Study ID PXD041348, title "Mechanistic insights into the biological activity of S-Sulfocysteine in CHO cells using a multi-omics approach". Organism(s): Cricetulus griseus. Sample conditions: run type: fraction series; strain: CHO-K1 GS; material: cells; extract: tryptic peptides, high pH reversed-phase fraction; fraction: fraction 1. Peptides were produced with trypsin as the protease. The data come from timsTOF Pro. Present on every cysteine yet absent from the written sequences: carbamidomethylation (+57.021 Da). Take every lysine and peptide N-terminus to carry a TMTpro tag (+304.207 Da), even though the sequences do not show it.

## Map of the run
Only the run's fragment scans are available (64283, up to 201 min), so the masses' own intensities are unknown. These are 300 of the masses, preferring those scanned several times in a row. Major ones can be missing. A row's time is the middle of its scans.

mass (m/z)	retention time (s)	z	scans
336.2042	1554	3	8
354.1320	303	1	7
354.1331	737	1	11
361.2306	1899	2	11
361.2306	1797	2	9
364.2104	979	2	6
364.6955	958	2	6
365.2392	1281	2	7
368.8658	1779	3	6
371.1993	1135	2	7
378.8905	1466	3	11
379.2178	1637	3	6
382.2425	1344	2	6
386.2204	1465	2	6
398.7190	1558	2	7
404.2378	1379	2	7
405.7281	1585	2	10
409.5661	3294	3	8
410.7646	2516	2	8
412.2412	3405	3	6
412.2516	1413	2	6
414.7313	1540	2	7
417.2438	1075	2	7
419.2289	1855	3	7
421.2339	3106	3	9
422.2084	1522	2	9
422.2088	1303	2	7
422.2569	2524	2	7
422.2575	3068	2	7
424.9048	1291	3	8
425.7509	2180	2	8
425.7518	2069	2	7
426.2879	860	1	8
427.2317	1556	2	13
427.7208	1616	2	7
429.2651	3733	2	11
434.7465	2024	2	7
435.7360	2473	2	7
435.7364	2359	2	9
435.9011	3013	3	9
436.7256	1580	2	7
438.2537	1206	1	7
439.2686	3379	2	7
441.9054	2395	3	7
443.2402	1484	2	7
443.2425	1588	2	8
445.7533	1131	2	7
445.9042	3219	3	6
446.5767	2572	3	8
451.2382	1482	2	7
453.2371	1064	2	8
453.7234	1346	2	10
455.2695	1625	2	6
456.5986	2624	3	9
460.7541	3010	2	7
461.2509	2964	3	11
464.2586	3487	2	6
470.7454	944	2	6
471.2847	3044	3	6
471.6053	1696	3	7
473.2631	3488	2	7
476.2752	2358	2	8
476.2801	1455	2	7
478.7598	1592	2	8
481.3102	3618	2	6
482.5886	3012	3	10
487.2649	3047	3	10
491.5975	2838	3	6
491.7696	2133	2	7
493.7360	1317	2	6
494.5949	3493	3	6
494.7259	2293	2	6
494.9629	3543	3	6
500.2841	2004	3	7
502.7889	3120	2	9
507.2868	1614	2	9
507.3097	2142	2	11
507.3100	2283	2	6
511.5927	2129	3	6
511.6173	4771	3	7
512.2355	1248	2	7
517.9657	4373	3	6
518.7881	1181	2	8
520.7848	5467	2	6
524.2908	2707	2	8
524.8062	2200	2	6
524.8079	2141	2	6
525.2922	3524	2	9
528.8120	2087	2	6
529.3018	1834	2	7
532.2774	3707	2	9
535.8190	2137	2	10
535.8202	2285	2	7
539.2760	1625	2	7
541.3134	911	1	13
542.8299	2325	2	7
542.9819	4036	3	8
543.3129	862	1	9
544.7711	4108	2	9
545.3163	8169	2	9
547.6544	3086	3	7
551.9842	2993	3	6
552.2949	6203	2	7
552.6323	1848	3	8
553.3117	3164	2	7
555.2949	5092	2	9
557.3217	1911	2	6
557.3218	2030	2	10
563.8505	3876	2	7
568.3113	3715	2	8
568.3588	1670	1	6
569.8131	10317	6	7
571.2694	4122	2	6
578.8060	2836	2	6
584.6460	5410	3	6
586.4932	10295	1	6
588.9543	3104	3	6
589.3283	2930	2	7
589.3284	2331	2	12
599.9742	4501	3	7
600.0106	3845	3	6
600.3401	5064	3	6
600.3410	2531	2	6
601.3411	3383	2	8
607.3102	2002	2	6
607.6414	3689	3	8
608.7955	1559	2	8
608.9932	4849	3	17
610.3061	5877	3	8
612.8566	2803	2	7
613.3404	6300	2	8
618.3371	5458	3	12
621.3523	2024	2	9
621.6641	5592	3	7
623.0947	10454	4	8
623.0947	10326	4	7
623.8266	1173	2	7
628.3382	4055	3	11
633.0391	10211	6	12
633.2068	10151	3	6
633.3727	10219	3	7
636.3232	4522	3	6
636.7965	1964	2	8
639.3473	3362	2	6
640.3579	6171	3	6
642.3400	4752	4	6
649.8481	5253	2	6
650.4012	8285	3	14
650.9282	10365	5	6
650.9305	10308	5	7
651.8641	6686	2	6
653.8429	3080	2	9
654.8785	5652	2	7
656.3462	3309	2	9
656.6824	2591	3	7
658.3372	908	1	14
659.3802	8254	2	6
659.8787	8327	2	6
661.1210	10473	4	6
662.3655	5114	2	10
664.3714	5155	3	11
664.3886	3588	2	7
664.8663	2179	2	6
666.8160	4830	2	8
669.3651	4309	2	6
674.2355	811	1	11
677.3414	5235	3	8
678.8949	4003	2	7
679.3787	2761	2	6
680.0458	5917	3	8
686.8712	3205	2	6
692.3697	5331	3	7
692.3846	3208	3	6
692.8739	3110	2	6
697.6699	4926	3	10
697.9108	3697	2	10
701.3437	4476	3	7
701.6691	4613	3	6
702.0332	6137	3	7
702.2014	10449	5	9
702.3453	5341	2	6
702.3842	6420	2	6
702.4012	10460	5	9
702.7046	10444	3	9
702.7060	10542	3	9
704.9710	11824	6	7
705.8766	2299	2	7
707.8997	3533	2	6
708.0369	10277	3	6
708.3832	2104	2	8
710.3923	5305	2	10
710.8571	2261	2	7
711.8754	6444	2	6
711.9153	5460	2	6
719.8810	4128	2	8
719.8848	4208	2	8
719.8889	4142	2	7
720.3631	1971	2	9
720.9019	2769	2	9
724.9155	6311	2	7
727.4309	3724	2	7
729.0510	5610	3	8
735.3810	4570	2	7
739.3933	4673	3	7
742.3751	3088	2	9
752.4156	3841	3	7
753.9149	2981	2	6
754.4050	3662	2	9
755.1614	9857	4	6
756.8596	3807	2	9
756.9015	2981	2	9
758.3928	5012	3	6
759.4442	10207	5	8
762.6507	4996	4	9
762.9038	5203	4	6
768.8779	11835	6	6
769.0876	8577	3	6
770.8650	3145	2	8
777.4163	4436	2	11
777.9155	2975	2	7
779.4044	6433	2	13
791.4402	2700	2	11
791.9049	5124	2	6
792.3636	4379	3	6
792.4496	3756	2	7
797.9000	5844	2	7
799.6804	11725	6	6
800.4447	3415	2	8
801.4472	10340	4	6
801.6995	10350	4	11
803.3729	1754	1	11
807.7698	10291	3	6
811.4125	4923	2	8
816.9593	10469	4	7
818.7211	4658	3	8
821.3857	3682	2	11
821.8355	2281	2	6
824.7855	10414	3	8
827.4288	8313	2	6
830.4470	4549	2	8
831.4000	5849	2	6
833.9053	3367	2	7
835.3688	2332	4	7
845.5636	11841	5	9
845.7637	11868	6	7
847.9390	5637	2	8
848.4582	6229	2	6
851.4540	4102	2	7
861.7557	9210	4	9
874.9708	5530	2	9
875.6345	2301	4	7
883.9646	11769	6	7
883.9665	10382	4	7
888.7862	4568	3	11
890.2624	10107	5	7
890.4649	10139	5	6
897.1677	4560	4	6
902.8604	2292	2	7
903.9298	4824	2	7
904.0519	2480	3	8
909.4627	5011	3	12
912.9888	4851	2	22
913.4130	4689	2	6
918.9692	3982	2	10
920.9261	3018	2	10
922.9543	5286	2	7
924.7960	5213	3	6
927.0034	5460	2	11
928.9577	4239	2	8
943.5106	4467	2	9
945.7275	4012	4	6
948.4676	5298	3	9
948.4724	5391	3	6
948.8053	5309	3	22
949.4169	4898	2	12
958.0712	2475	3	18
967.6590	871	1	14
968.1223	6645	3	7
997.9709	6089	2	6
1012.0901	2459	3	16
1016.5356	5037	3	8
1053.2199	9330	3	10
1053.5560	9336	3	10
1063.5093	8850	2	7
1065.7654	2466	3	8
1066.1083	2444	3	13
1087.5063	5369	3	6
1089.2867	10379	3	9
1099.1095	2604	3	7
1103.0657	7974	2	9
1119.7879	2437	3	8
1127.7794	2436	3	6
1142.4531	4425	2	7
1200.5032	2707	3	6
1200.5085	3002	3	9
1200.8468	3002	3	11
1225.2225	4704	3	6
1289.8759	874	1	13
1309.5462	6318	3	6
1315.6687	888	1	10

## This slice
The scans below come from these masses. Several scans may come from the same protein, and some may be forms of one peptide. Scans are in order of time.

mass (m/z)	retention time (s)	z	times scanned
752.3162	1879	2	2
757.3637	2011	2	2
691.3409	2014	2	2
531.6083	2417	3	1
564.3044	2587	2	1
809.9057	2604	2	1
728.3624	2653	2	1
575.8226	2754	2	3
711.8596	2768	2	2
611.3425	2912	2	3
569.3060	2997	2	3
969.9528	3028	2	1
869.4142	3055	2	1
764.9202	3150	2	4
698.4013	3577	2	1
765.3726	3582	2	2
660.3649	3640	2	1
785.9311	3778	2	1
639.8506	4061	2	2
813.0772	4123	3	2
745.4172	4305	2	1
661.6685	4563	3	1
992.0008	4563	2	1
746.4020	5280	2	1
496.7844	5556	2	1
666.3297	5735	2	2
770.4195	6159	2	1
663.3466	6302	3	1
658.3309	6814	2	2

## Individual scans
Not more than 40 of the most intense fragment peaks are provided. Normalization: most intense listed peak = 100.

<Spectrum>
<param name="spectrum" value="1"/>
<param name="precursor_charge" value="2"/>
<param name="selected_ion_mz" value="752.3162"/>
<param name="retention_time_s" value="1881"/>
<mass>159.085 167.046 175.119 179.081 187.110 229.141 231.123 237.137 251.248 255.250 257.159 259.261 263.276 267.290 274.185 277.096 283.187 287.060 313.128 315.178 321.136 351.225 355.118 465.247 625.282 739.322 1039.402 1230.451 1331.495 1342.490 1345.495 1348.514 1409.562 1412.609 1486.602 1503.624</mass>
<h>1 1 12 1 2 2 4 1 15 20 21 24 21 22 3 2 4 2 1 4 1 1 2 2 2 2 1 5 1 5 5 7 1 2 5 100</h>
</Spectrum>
Peptide call: CCNSCEDVR - very strong
Peak identities:
175.119 y1
274.185 y2
1039.402 y8
465.247 b1
625.282 b2
739.322 b3
1230.451 b7
257.159 y2-NH3

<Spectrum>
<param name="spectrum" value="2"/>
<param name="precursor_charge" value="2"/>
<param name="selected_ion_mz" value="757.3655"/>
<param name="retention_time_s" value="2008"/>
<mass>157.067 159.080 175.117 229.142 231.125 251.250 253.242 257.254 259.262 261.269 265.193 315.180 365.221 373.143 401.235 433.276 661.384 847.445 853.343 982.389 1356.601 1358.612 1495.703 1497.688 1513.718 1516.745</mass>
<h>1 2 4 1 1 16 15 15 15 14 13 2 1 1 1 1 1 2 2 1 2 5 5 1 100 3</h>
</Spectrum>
Peptide call: QVEGEASCSSR - strong
Peak identities:
175.117 y1
853.343 y8
982.389 y9
433.276 b1
661.384 b3
847.445 b5
1513.718 prec

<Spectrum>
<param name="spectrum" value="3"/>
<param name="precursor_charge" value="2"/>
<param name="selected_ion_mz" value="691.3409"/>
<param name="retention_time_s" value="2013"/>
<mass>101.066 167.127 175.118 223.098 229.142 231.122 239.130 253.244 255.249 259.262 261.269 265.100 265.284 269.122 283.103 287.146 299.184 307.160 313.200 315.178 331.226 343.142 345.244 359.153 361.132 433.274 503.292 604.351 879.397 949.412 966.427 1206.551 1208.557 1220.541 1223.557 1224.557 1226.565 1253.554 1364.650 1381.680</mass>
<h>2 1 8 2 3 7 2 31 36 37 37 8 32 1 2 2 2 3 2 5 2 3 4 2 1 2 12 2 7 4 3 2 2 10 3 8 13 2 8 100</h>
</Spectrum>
Peptide call: QNGCDSLQR - strong
Peak identities:
175.118 y1
503.292 y4
949.412 y8
433.274 b1
879.397 b5
966.427 b6
1381.680 prec

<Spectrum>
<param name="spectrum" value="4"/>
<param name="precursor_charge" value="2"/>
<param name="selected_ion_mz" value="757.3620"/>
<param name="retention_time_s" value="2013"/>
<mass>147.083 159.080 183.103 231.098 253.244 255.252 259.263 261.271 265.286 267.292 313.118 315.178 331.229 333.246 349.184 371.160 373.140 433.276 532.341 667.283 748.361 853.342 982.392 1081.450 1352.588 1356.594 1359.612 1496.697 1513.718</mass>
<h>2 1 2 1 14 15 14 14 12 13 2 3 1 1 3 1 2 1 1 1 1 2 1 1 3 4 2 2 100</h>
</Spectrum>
Same precursor as scan 2 and at about the same time. Recurring here: that scan's b1, y8 and y9.
Peptide call: QVEGEASCSSR - strong
Peak identities:
349.184 y3
667.283 y6
853.342 y8
982.392 y9
1081.450 y10
433.276 b1
532.341 b2
748.361 prec-H2O++
1513.718 prec

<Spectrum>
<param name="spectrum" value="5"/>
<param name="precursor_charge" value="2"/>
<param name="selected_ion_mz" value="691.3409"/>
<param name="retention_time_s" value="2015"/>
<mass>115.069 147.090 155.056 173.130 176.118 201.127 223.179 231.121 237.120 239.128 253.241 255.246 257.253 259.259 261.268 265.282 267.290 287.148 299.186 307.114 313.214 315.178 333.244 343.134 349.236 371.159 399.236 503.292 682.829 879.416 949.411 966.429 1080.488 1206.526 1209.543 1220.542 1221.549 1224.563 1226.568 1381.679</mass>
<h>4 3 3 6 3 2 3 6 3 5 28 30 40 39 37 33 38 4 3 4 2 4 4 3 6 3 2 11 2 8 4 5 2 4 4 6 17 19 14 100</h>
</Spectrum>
The same precursor as scan 3 and at about the same time. Recurring here: that scan's b6, y4 and y8.
Peptide call: QNGCDSLQR - strong
Peak identities:
503.292 y4
949.411 y8
966.429 b6
399.236 y3-NH3
682.829 prec-NH3++
1381.679 prec

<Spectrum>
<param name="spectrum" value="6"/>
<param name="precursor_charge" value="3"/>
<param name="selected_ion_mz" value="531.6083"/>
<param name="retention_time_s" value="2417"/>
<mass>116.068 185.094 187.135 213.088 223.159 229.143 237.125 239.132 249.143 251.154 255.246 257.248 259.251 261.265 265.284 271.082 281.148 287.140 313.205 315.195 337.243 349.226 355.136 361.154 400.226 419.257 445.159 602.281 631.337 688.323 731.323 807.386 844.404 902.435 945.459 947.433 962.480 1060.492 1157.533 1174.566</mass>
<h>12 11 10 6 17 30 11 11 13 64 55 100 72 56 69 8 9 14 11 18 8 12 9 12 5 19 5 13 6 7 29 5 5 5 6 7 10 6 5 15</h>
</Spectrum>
Peptide call: NPDTIEQCRR - weak
Peak identities:
962.480 y7
1174.566 y9
419.257 b1
631.337 b3
602.281 y4-NH3
731.323 y5-NH3
844.404 y6-NH3
945.459 y7-NH3
1060.492 y8-NH3
1157.533 y9-NH3

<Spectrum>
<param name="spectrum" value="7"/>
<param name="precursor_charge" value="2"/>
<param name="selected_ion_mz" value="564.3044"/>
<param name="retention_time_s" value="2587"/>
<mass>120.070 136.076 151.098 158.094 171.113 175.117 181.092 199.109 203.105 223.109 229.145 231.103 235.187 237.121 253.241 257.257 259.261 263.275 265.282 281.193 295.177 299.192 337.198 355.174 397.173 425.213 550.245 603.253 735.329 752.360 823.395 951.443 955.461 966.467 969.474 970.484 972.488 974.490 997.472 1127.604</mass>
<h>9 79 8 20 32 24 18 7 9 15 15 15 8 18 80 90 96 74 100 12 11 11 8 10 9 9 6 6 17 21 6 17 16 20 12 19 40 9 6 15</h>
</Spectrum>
Peptide call: APTESYR - strong
Peak identities:
175.117 y1
425.213 y3
752.360 y6
158.094 y1-NH3
735.329 y6-NH3
1127.604 prec
136.076 immonium Y

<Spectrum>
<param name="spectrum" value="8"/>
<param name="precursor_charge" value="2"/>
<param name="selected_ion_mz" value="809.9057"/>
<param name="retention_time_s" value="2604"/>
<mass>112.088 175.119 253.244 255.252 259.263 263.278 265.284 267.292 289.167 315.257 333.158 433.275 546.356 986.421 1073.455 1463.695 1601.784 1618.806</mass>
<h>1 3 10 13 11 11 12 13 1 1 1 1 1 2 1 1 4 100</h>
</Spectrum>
Peptide call: QLSPNGGQEDNR - strong
Peak identities:
175.119 y1
289.167 y2
986.421 y9
1073.455 y10
433.275 b1
546.356 b2
1618.806 prec
112.088 immonium R-NH3

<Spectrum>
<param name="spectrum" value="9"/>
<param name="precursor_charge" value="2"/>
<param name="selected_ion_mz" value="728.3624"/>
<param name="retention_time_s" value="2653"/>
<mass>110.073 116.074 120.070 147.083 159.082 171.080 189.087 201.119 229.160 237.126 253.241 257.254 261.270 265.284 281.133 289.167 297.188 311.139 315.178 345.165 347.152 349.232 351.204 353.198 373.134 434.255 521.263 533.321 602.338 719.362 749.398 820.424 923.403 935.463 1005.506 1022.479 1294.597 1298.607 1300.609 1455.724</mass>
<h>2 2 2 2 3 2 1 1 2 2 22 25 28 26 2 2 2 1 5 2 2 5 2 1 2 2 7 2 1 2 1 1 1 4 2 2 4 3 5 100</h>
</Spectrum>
Peptide call: EVSEADATSSR - strong
Peak identities:
521.263 y5
923.403 y9
1022.479 y10
434.255 b1
533.321 b2
749.398 b4
820.424 b5
935.463 b6
345.165 y7-H2O++
602.338 b3-H2O
719.362 prec-H2O++
1455.724 prec

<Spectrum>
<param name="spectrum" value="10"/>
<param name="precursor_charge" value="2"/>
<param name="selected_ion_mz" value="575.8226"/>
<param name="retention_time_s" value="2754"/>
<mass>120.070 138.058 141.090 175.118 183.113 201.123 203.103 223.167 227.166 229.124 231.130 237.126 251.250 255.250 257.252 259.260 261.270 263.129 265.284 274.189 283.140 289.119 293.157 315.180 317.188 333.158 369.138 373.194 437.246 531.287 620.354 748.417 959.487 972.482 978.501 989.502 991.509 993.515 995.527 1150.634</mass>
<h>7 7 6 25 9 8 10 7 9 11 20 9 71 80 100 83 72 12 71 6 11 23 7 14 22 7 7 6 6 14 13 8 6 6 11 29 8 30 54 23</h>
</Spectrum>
Peptide call: SVEQEVR - strong
Peak identities:
175.118 y1
274.189 y2
531.287 y4
620.354 b3
748.417 b4
959.487 b6-NH3
1150.634 prec

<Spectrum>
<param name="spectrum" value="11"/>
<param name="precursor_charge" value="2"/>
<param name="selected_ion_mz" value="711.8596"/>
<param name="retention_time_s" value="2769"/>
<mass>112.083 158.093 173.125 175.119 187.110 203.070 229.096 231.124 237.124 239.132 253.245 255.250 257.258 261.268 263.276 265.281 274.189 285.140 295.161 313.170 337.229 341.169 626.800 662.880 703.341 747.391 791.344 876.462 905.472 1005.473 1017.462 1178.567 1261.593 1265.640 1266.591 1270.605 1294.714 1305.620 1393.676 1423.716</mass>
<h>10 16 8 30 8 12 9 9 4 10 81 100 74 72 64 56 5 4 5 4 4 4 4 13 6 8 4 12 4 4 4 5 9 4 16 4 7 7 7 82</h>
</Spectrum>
Peptide call: NNVDSAEDVR - strong
Peak identities:
175.119 y1
274.189 y2
791.344 y7
747.391 b4
905.472 b6
158.093 y1-NH3
1017.462 b7-NH3
703.341 prec-NH3++

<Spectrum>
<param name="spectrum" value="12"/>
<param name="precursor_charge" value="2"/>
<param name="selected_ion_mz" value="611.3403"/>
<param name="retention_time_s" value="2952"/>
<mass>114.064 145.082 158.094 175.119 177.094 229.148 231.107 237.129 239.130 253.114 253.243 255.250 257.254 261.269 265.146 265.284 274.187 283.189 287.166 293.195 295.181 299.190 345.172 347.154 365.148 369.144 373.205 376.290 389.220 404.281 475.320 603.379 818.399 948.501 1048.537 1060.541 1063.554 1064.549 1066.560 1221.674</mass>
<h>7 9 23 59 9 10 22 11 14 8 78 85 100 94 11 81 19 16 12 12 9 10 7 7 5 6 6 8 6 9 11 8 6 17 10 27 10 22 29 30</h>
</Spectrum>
Peptide call: VAQETDVR - very strong
Peak identities:
175.119 y1
274.187 y2
818.399 y7
404.281 b1
475.320 b2
603.379 b3
948.501 b6
158.094 y1-NH3
376.290 a1
1221.674 prec

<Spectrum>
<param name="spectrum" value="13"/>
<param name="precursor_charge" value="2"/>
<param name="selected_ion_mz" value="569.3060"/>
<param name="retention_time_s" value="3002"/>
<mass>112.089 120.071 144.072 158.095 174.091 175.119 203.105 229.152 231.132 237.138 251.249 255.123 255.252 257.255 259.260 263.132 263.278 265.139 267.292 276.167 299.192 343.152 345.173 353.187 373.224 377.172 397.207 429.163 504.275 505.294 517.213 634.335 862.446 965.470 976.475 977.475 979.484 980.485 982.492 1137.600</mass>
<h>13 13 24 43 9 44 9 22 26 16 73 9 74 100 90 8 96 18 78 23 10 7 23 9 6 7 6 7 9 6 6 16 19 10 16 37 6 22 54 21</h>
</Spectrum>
Peptide call: AEEIESR - strong
Peak identities:
175.119 y1
504.275 y4
505.294 b2
634.335 b3
158.095 y1-NH3
1137.600 prec

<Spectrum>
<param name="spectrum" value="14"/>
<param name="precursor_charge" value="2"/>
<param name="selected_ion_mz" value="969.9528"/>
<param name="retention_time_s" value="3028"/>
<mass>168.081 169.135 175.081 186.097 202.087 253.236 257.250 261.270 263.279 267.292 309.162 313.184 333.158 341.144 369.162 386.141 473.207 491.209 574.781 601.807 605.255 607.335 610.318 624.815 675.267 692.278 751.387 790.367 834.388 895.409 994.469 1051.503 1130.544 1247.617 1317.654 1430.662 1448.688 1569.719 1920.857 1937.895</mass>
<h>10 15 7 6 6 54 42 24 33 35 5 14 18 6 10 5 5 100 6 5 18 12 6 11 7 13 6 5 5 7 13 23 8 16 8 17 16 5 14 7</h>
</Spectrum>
Peptide call: NSTGSQDGPVSNPSSSN - strong
Peak identities:
491.209 y5
605.255 y6
692.278 y7
607.335 b3
751.387 b5
994.469 b7
1051.503 b8
1247.617 b10
1448.688 b12
1130.544 b9-H2O
1430.662 b12-H2O

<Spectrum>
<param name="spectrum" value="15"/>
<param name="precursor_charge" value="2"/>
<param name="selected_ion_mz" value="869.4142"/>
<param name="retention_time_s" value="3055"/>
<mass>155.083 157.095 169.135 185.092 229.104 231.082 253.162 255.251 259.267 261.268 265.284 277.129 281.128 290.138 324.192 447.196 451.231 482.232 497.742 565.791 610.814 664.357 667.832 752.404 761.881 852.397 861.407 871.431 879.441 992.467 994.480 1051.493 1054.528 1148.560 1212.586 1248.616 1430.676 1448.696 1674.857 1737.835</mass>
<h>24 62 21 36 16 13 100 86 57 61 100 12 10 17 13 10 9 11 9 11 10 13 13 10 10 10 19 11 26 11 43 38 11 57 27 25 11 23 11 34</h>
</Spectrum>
Relative to scan 14, the neutral mass is about 201.08 Da lighter. The peaks in common include that scan's b7, b8 and b12. Moved by the same mass: scan 14's y5 to 290.138 (y3 here).
Peptide call: NSTGSQDGPVSNPSS - strong
Peak identities:
290.138 y3
664.357 b4
879.441 b6
994.480 b7
1051.493 b8
1148.560 b9
1448.696 b12
1430.676 b12-H2O
1737.835 prec

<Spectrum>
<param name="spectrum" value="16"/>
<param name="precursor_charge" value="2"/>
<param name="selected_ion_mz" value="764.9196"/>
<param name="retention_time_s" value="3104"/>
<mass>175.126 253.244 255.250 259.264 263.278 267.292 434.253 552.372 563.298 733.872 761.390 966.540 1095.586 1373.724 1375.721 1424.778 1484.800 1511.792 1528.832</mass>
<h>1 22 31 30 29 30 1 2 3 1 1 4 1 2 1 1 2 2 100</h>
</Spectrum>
Peptide call: EEPTSETK - strong
Peak identities:
552.372 y2
966.540 y6
1095.586 y7
434.253 b1
563.298 b2
761.390 b4
1528.832 prec

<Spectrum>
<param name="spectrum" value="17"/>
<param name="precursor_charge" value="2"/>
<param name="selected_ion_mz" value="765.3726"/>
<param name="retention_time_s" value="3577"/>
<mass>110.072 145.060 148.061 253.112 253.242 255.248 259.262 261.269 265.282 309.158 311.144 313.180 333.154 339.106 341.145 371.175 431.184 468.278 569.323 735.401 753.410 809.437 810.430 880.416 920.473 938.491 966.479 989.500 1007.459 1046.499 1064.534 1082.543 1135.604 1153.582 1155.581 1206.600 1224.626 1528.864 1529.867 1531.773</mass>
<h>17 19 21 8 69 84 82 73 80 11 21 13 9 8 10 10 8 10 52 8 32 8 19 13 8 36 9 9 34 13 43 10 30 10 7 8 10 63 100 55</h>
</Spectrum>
Peptide call: YTPSGQSGAAASE - very strong
Peak identities:
148.061 y1
468.278 b1
569.323 b2
753.410 b4
810.430 b5
938.491 b6
1082.543 b8
1153.582 b9
1224.626 b10
735.401 b4-H2O
920.473 b6-H2O
1064.534 b8-H2O
1206.600 b10-H2O

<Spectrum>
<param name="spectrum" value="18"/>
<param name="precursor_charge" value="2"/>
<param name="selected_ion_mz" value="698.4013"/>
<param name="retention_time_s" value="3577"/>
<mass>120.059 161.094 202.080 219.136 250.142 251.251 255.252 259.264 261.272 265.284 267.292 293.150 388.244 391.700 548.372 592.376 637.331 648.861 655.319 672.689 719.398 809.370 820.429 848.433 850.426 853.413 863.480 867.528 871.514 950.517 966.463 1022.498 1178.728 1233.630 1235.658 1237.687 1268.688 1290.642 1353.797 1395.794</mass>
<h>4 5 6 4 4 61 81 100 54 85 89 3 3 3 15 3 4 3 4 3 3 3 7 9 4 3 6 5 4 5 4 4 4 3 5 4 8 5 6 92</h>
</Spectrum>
Peptide call: EVEGEPK - strong
Peak identities:
548.372 y2
863.480 y5
719.398 b4
848.433 b5
1395.794 prec

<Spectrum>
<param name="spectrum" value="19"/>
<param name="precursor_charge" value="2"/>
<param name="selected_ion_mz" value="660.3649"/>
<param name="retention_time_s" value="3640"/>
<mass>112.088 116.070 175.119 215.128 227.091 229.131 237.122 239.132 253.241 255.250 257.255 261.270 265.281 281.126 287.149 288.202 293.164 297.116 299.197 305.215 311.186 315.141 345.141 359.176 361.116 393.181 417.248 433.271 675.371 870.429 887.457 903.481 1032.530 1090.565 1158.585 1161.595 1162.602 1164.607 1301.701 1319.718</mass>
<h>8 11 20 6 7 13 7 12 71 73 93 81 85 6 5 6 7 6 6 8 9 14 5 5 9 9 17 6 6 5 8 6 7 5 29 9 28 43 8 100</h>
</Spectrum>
Peptide call: QNQIDEIR - strong
Peak identities:
175.119 y1
288.202 y2
417.248 y3
887.457 y7
433.271 b1
675.371 b3
903.481 b5
1032.530 b6
870.429 y7-NH3
1319.718 prec
112.088 immonium R-NH3
305.215 intact tag

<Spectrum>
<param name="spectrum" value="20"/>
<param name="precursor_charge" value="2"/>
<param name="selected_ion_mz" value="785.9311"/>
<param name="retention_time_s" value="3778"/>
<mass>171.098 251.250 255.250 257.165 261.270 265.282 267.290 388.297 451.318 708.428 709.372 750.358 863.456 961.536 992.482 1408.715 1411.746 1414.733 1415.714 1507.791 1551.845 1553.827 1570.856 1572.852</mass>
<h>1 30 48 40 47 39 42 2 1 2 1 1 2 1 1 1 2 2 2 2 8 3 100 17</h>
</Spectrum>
Peptide call: DNSELEQK - strong
Peak identities:
451.318 y1
708.428 y3
750.358 b4
863.456 b5
992.482 b6
1570.856 prec

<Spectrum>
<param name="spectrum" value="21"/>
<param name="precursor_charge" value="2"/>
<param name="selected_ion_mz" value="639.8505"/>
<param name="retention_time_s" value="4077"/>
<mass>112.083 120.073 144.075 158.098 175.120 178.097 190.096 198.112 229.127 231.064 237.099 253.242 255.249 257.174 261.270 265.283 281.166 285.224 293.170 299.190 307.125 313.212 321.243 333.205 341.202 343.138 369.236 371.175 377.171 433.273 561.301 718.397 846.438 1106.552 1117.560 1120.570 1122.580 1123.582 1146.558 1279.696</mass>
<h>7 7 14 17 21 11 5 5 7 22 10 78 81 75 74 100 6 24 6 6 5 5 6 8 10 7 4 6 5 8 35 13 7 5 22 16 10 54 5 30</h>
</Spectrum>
Peptide call: QGLDGLSER - weak
Peak identities:
175.120 y1
561.301 y5
846.438 y8
433.273 b1
718.397 b4

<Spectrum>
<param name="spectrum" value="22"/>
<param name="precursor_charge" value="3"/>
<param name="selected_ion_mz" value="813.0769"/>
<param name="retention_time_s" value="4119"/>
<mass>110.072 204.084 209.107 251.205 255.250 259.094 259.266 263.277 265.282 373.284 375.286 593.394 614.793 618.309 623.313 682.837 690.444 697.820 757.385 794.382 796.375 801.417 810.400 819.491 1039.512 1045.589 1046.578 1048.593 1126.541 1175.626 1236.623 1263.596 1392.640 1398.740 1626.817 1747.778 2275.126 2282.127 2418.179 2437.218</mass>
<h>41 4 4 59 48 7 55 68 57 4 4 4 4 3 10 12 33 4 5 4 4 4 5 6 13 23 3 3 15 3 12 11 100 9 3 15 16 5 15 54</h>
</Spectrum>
Peptide call: SCASTLDSHEPEEPAAK - very strong
Peak identities:
593.394 y3
690.444 y4
819.491 y5
1045.589 y7
1398.740 y10
757.385 y11++
1626.817 y12
623.313 b3
1039.512 b7
1126.541 b8
1263.596 b9
1392.640 b10
1747.778 b13
2437.218 prec
110.072 immonium H

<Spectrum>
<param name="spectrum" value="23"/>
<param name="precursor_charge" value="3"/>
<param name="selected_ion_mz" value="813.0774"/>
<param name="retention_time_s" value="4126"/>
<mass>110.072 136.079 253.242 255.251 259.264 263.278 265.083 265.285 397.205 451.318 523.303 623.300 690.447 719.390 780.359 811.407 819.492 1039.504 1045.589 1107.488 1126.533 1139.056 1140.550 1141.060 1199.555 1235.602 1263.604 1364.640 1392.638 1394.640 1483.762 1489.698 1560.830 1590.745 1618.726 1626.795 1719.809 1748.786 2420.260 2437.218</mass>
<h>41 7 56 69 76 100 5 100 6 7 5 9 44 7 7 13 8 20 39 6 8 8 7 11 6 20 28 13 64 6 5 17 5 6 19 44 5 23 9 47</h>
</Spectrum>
The same precursor as scan 22 and at about the same time. The peaks in common include that scan's b7, b8, b9, b10, y4, y5 and y7.
Peptide call: SCASTLDSHEPEEPAAK - very strong
Peak identities:
451.318 y1
690.447 y4
819.492 y5
1045.589 y7
523.303 y7++
811.407 b5
1039.504 b7
1126.533 b8
1263.604 b9
1392.638 b10
1489.698 b11
1618.726 b12
623.300 b9-H2O++
1235.602 a9
1364.640 a10
1590.745 a12
2437.218 prec
110.072 immonium H

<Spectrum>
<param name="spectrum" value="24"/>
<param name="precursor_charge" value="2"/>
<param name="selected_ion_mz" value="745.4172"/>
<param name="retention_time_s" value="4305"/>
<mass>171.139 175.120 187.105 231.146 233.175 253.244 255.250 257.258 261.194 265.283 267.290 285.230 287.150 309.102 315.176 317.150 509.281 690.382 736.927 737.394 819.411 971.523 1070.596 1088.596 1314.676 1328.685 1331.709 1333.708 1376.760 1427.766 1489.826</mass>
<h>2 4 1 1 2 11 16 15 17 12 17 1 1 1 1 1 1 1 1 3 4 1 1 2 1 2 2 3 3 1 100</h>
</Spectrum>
Peptide call: DVNGEVVAVQR - strong
Peak identities:
175.120 y1
971.523 y9
1070.596 y10
690.382 b4
819.411 b5
1088.596 b8
1489.826 prec

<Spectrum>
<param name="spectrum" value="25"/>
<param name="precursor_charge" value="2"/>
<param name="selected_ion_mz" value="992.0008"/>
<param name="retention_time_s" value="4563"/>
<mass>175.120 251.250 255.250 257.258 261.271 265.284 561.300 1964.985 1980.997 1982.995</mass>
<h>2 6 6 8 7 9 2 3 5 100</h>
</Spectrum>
Peptide call: TNGETTTQGLDGLSER - weak
Peak identities:
175.120 y1
561.300 y5
1982.995 prec

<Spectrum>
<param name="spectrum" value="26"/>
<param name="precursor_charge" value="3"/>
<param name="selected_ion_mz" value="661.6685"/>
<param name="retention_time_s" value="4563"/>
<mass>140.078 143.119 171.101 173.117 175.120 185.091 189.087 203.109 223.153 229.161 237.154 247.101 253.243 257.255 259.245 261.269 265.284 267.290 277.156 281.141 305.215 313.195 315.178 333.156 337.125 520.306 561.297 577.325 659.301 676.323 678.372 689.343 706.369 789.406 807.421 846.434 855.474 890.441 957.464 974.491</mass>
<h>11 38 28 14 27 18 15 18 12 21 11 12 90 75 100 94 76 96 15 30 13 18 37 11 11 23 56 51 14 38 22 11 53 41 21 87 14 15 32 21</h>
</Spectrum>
Peptide call: TNGETTTQGLDGLSER - very strong
Peak identities:
175.120 y1
561.297 y5
676.323 y6
789.406 y7
846.434 y8
974.491 y9
520.306 b2
577.325 b3
706.369 b4
807.421 b5
659.301 y6-NH3
957.464 y9-NH3
689.343 b4-NH3
890.441 b6-H2O
678.372 a4
305.215 intact tag

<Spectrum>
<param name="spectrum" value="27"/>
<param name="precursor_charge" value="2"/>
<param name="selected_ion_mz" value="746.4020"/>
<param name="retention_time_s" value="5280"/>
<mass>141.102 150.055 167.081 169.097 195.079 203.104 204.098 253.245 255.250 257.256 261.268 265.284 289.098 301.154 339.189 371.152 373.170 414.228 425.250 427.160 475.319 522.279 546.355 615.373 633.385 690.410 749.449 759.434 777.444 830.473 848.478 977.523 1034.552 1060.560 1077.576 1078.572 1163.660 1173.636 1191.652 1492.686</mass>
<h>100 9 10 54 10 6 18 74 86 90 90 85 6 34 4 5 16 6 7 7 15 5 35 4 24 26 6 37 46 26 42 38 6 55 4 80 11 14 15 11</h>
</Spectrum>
Peptide call: GLASGSAETLPAN - very strong
Peak identities:
204.098 y2
301.154 y3
414.228 y4
475.319 b2
546.355 b3
633.385 b4
690.410 b5
777.444 b6
848.478 b7
977.523 b8
1078.572 b9
1191.652 b10
615.373 b4-H2O
759.434 b6-H2O
830.473 b7-H2O
1060.560 b9-H2O
1173.636 b10-H2O
749.449 a6
1163.660 a10
141.102 internal-PA-CO
169.097 internal-PA

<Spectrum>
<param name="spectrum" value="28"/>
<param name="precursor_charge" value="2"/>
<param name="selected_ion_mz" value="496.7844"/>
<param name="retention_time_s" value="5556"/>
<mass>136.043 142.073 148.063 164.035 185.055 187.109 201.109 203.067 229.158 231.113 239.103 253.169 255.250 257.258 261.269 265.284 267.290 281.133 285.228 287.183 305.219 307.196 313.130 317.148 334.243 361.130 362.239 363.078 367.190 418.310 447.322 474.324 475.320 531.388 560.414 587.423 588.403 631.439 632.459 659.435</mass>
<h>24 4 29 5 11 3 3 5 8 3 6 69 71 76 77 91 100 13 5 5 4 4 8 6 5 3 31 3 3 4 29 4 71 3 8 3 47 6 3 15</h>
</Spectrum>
Peptide call: GILAADE - very strong
Peak identities:
148.063 y1
362.239 b1
475.320 b2
588.403 b3
659.435 b4
334.243 a1
447.322 a2
560.414 a3

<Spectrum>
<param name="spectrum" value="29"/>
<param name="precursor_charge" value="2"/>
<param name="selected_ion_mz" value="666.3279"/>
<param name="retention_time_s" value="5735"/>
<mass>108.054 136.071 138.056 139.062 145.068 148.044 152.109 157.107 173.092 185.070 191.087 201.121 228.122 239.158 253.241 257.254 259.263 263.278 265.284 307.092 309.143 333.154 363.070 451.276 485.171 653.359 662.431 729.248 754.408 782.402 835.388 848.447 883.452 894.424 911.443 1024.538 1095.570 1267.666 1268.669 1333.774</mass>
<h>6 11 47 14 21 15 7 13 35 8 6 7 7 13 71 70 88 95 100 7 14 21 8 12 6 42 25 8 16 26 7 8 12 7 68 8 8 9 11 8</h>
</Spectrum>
Peptide call: FSNEEIAM(+15.99)A - very strong
Peak identities:
653.359 b3
782.402 b4
911.443 b5
1024.538 b6
1095.570 b7
173.092 y2-CH4SO
894.424 b5-NH3
754.408 a4
883.452 a5

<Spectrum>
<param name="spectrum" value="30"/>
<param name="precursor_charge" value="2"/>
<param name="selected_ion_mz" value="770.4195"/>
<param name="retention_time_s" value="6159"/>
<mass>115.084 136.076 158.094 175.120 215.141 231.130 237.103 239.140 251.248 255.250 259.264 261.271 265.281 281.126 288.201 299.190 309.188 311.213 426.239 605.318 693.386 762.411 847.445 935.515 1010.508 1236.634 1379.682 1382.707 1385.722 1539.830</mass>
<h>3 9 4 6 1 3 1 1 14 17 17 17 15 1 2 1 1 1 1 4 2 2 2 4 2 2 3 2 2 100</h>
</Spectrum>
Peptide call: GQDIEYIEIR - strong
Peak identities:
175.120 y1
288.201 y2
693.386 y5
935.515 y7
605.318 b3
847.445 b5
1010.508 b6
158.094 y1-NH3
1539.830 prec
136.076 immonium Y

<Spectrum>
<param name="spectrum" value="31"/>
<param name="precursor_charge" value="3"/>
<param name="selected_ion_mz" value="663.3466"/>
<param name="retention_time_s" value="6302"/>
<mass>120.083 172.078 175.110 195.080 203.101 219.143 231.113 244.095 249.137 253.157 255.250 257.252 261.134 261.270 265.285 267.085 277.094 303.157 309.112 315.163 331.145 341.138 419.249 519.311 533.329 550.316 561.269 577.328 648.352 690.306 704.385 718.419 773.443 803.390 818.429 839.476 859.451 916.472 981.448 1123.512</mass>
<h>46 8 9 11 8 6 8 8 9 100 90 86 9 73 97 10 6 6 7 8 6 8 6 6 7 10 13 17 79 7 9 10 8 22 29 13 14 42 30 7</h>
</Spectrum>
Peptide call: DLDPNNVIIEQEER - very strong
Peak identities:
561.269 y4
690.306 y5
803.390 y6
916.472 y7
533.329 b2
648.352 b3
859.451 b5

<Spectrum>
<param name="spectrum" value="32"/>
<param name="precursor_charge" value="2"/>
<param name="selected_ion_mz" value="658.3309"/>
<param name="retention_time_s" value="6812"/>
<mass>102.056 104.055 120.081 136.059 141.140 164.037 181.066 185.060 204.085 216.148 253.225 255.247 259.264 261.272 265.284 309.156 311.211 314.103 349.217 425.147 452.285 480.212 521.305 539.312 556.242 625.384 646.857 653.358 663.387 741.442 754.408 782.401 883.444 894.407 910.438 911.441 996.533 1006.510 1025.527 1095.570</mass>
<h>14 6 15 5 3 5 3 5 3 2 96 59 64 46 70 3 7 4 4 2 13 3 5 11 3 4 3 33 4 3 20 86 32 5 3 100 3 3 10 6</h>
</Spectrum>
Relative to scan 29, the neutral mass is about 15.99 Da lighter. Shared peaks include scan 29's b3, b4, b5 and b7.
Peptide call: FSNEEIAMA - very strong
Peak identities:
452.285 b1
539.312 b2
653.358 b3
782.401 b4
911.441 b5
1095.570 b7
521.305 b2-H2O
894.407 b5-NH3
1006.510 b6-H2O
754.408 a4
883.444 a5
102.056 immonium E
104.055 immonium M
120.081 immonium F

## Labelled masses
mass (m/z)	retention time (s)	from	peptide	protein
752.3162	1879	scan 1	CCNSCEDVR	Ergic3
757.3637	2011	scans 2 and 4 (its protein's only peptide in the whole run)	QVEGEASCSSR	Ahsa2p (rests on one peptide)
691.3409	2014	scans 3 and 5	QNGCDSLQR	Crlf3
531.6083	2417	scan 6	NPDTIEQCRR (uncertain)	Ergic3, if the peptide is right
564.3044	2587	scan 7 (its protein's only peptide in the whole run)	APTESYR	Protein FAM162A (A0A9J7JGD7) (rests on one peptide)
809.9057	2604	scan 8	QLSPNGGQEDNR	Mapk8ip3
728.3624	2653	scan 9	EVSEADATSSR	Mapk8ip3
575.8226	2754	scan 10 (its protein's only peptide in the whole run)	SVEQEVR	Tbrg4 (rests on one peptide)
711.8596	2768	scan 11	NNVDSAEDVR	Hid1
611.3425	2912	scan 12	VAQETDVR	Rad50
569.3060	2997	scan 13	AEEIESR	SAM domain-containing protein (A0A8C2QFD7)
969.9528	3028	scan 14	NSTGSQDGPVSNPSSSN	SAM domain-containing protein (A0A8C2QFD7)
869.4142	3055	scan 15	NSTGSQDGPVSNPSS	SAM domain-containing protein (A0A8C2QFD7)
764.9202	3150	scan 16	EEPTSETK	Trmt6
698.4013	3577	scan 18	EVEGEPK	Mapk8ip3
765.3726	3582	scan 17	YTPSGQSGAAASE	Aldoa
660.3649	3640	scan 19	QNQIDEIR	Rad50
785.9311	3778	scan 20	DNSELEQK	Rad50
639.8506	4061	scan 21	QGLDGLSER (only a guess)	Aldoa, if the peptide is right
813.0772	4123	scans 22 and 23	SCASTLDSHEPEEPAAK	Trmt6
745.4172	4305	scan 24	DVNGEVVAVQR	Rad50
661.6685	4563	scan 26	TNGETTTQGLDGLSER	Aldoa
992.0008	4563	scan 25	TNGETTTQGLDGLSER (uncertain)	Aldoa, if the peptide is right
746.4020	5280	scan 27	GLASGSAETLPAN	SAM domain-containing protein (A0A8C2QFD7)
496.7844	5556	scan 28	GILAADE	Aldoa
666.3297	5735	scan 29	FSNEEIAM(+15.99)A	Aldoa
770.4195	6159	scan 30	GQDIEYIEIR	Rad50
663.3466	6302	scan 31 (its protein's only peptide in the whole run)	DLDPNNVIIEQEER	Zcchc17 (rests on one peptide)
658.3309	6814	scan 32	FSNEEIAMA	Aldoa

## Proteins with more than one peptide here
- Scans 8, 9 and 18: 3 peptides of C-Jun-amino-terminal kinase-interacting protein 3 (Mapk8ip3, A0A9J7GFG6). These scans cover residues 677-688, 746-752 and 765-775 of its 1347 residues.
- Scans 12, 19, 20, 24 and 30: 5 peptides of DNA repair protein RAD50 (Rad50, A0A9J7GEE0). These scans cover residues 72-79, 88-98, 285-292, 426-433 and 1157-1166 of its 1312 residues.
- Scans 13, 14, 15 and 27: 4 peptides of SAM domain-containing protein (A0A8C2QFD7). These scans cover residues 681-687, 806-822 and 1215-1227 of its 1266 residues.
- Scans 16, 22 and 23: 2 peptides of tRNA (adenine(58)-N(1))-methyltransferase non-catalytic subunit TRM6 (Trmt6, G3GSC9). These scans cover residues 81-88 and 471-487 of its 496 residues.
- Scans 17, 26, 28, 29 and 32: 4 peptides of Fructose-bisphosphate aldolase (Aldoa, A0A061IB69). These scans cover residues 83-89, 173-188, 298-306 and 397-409 of its 418 residues. Scans 21 and 25 may belong here too.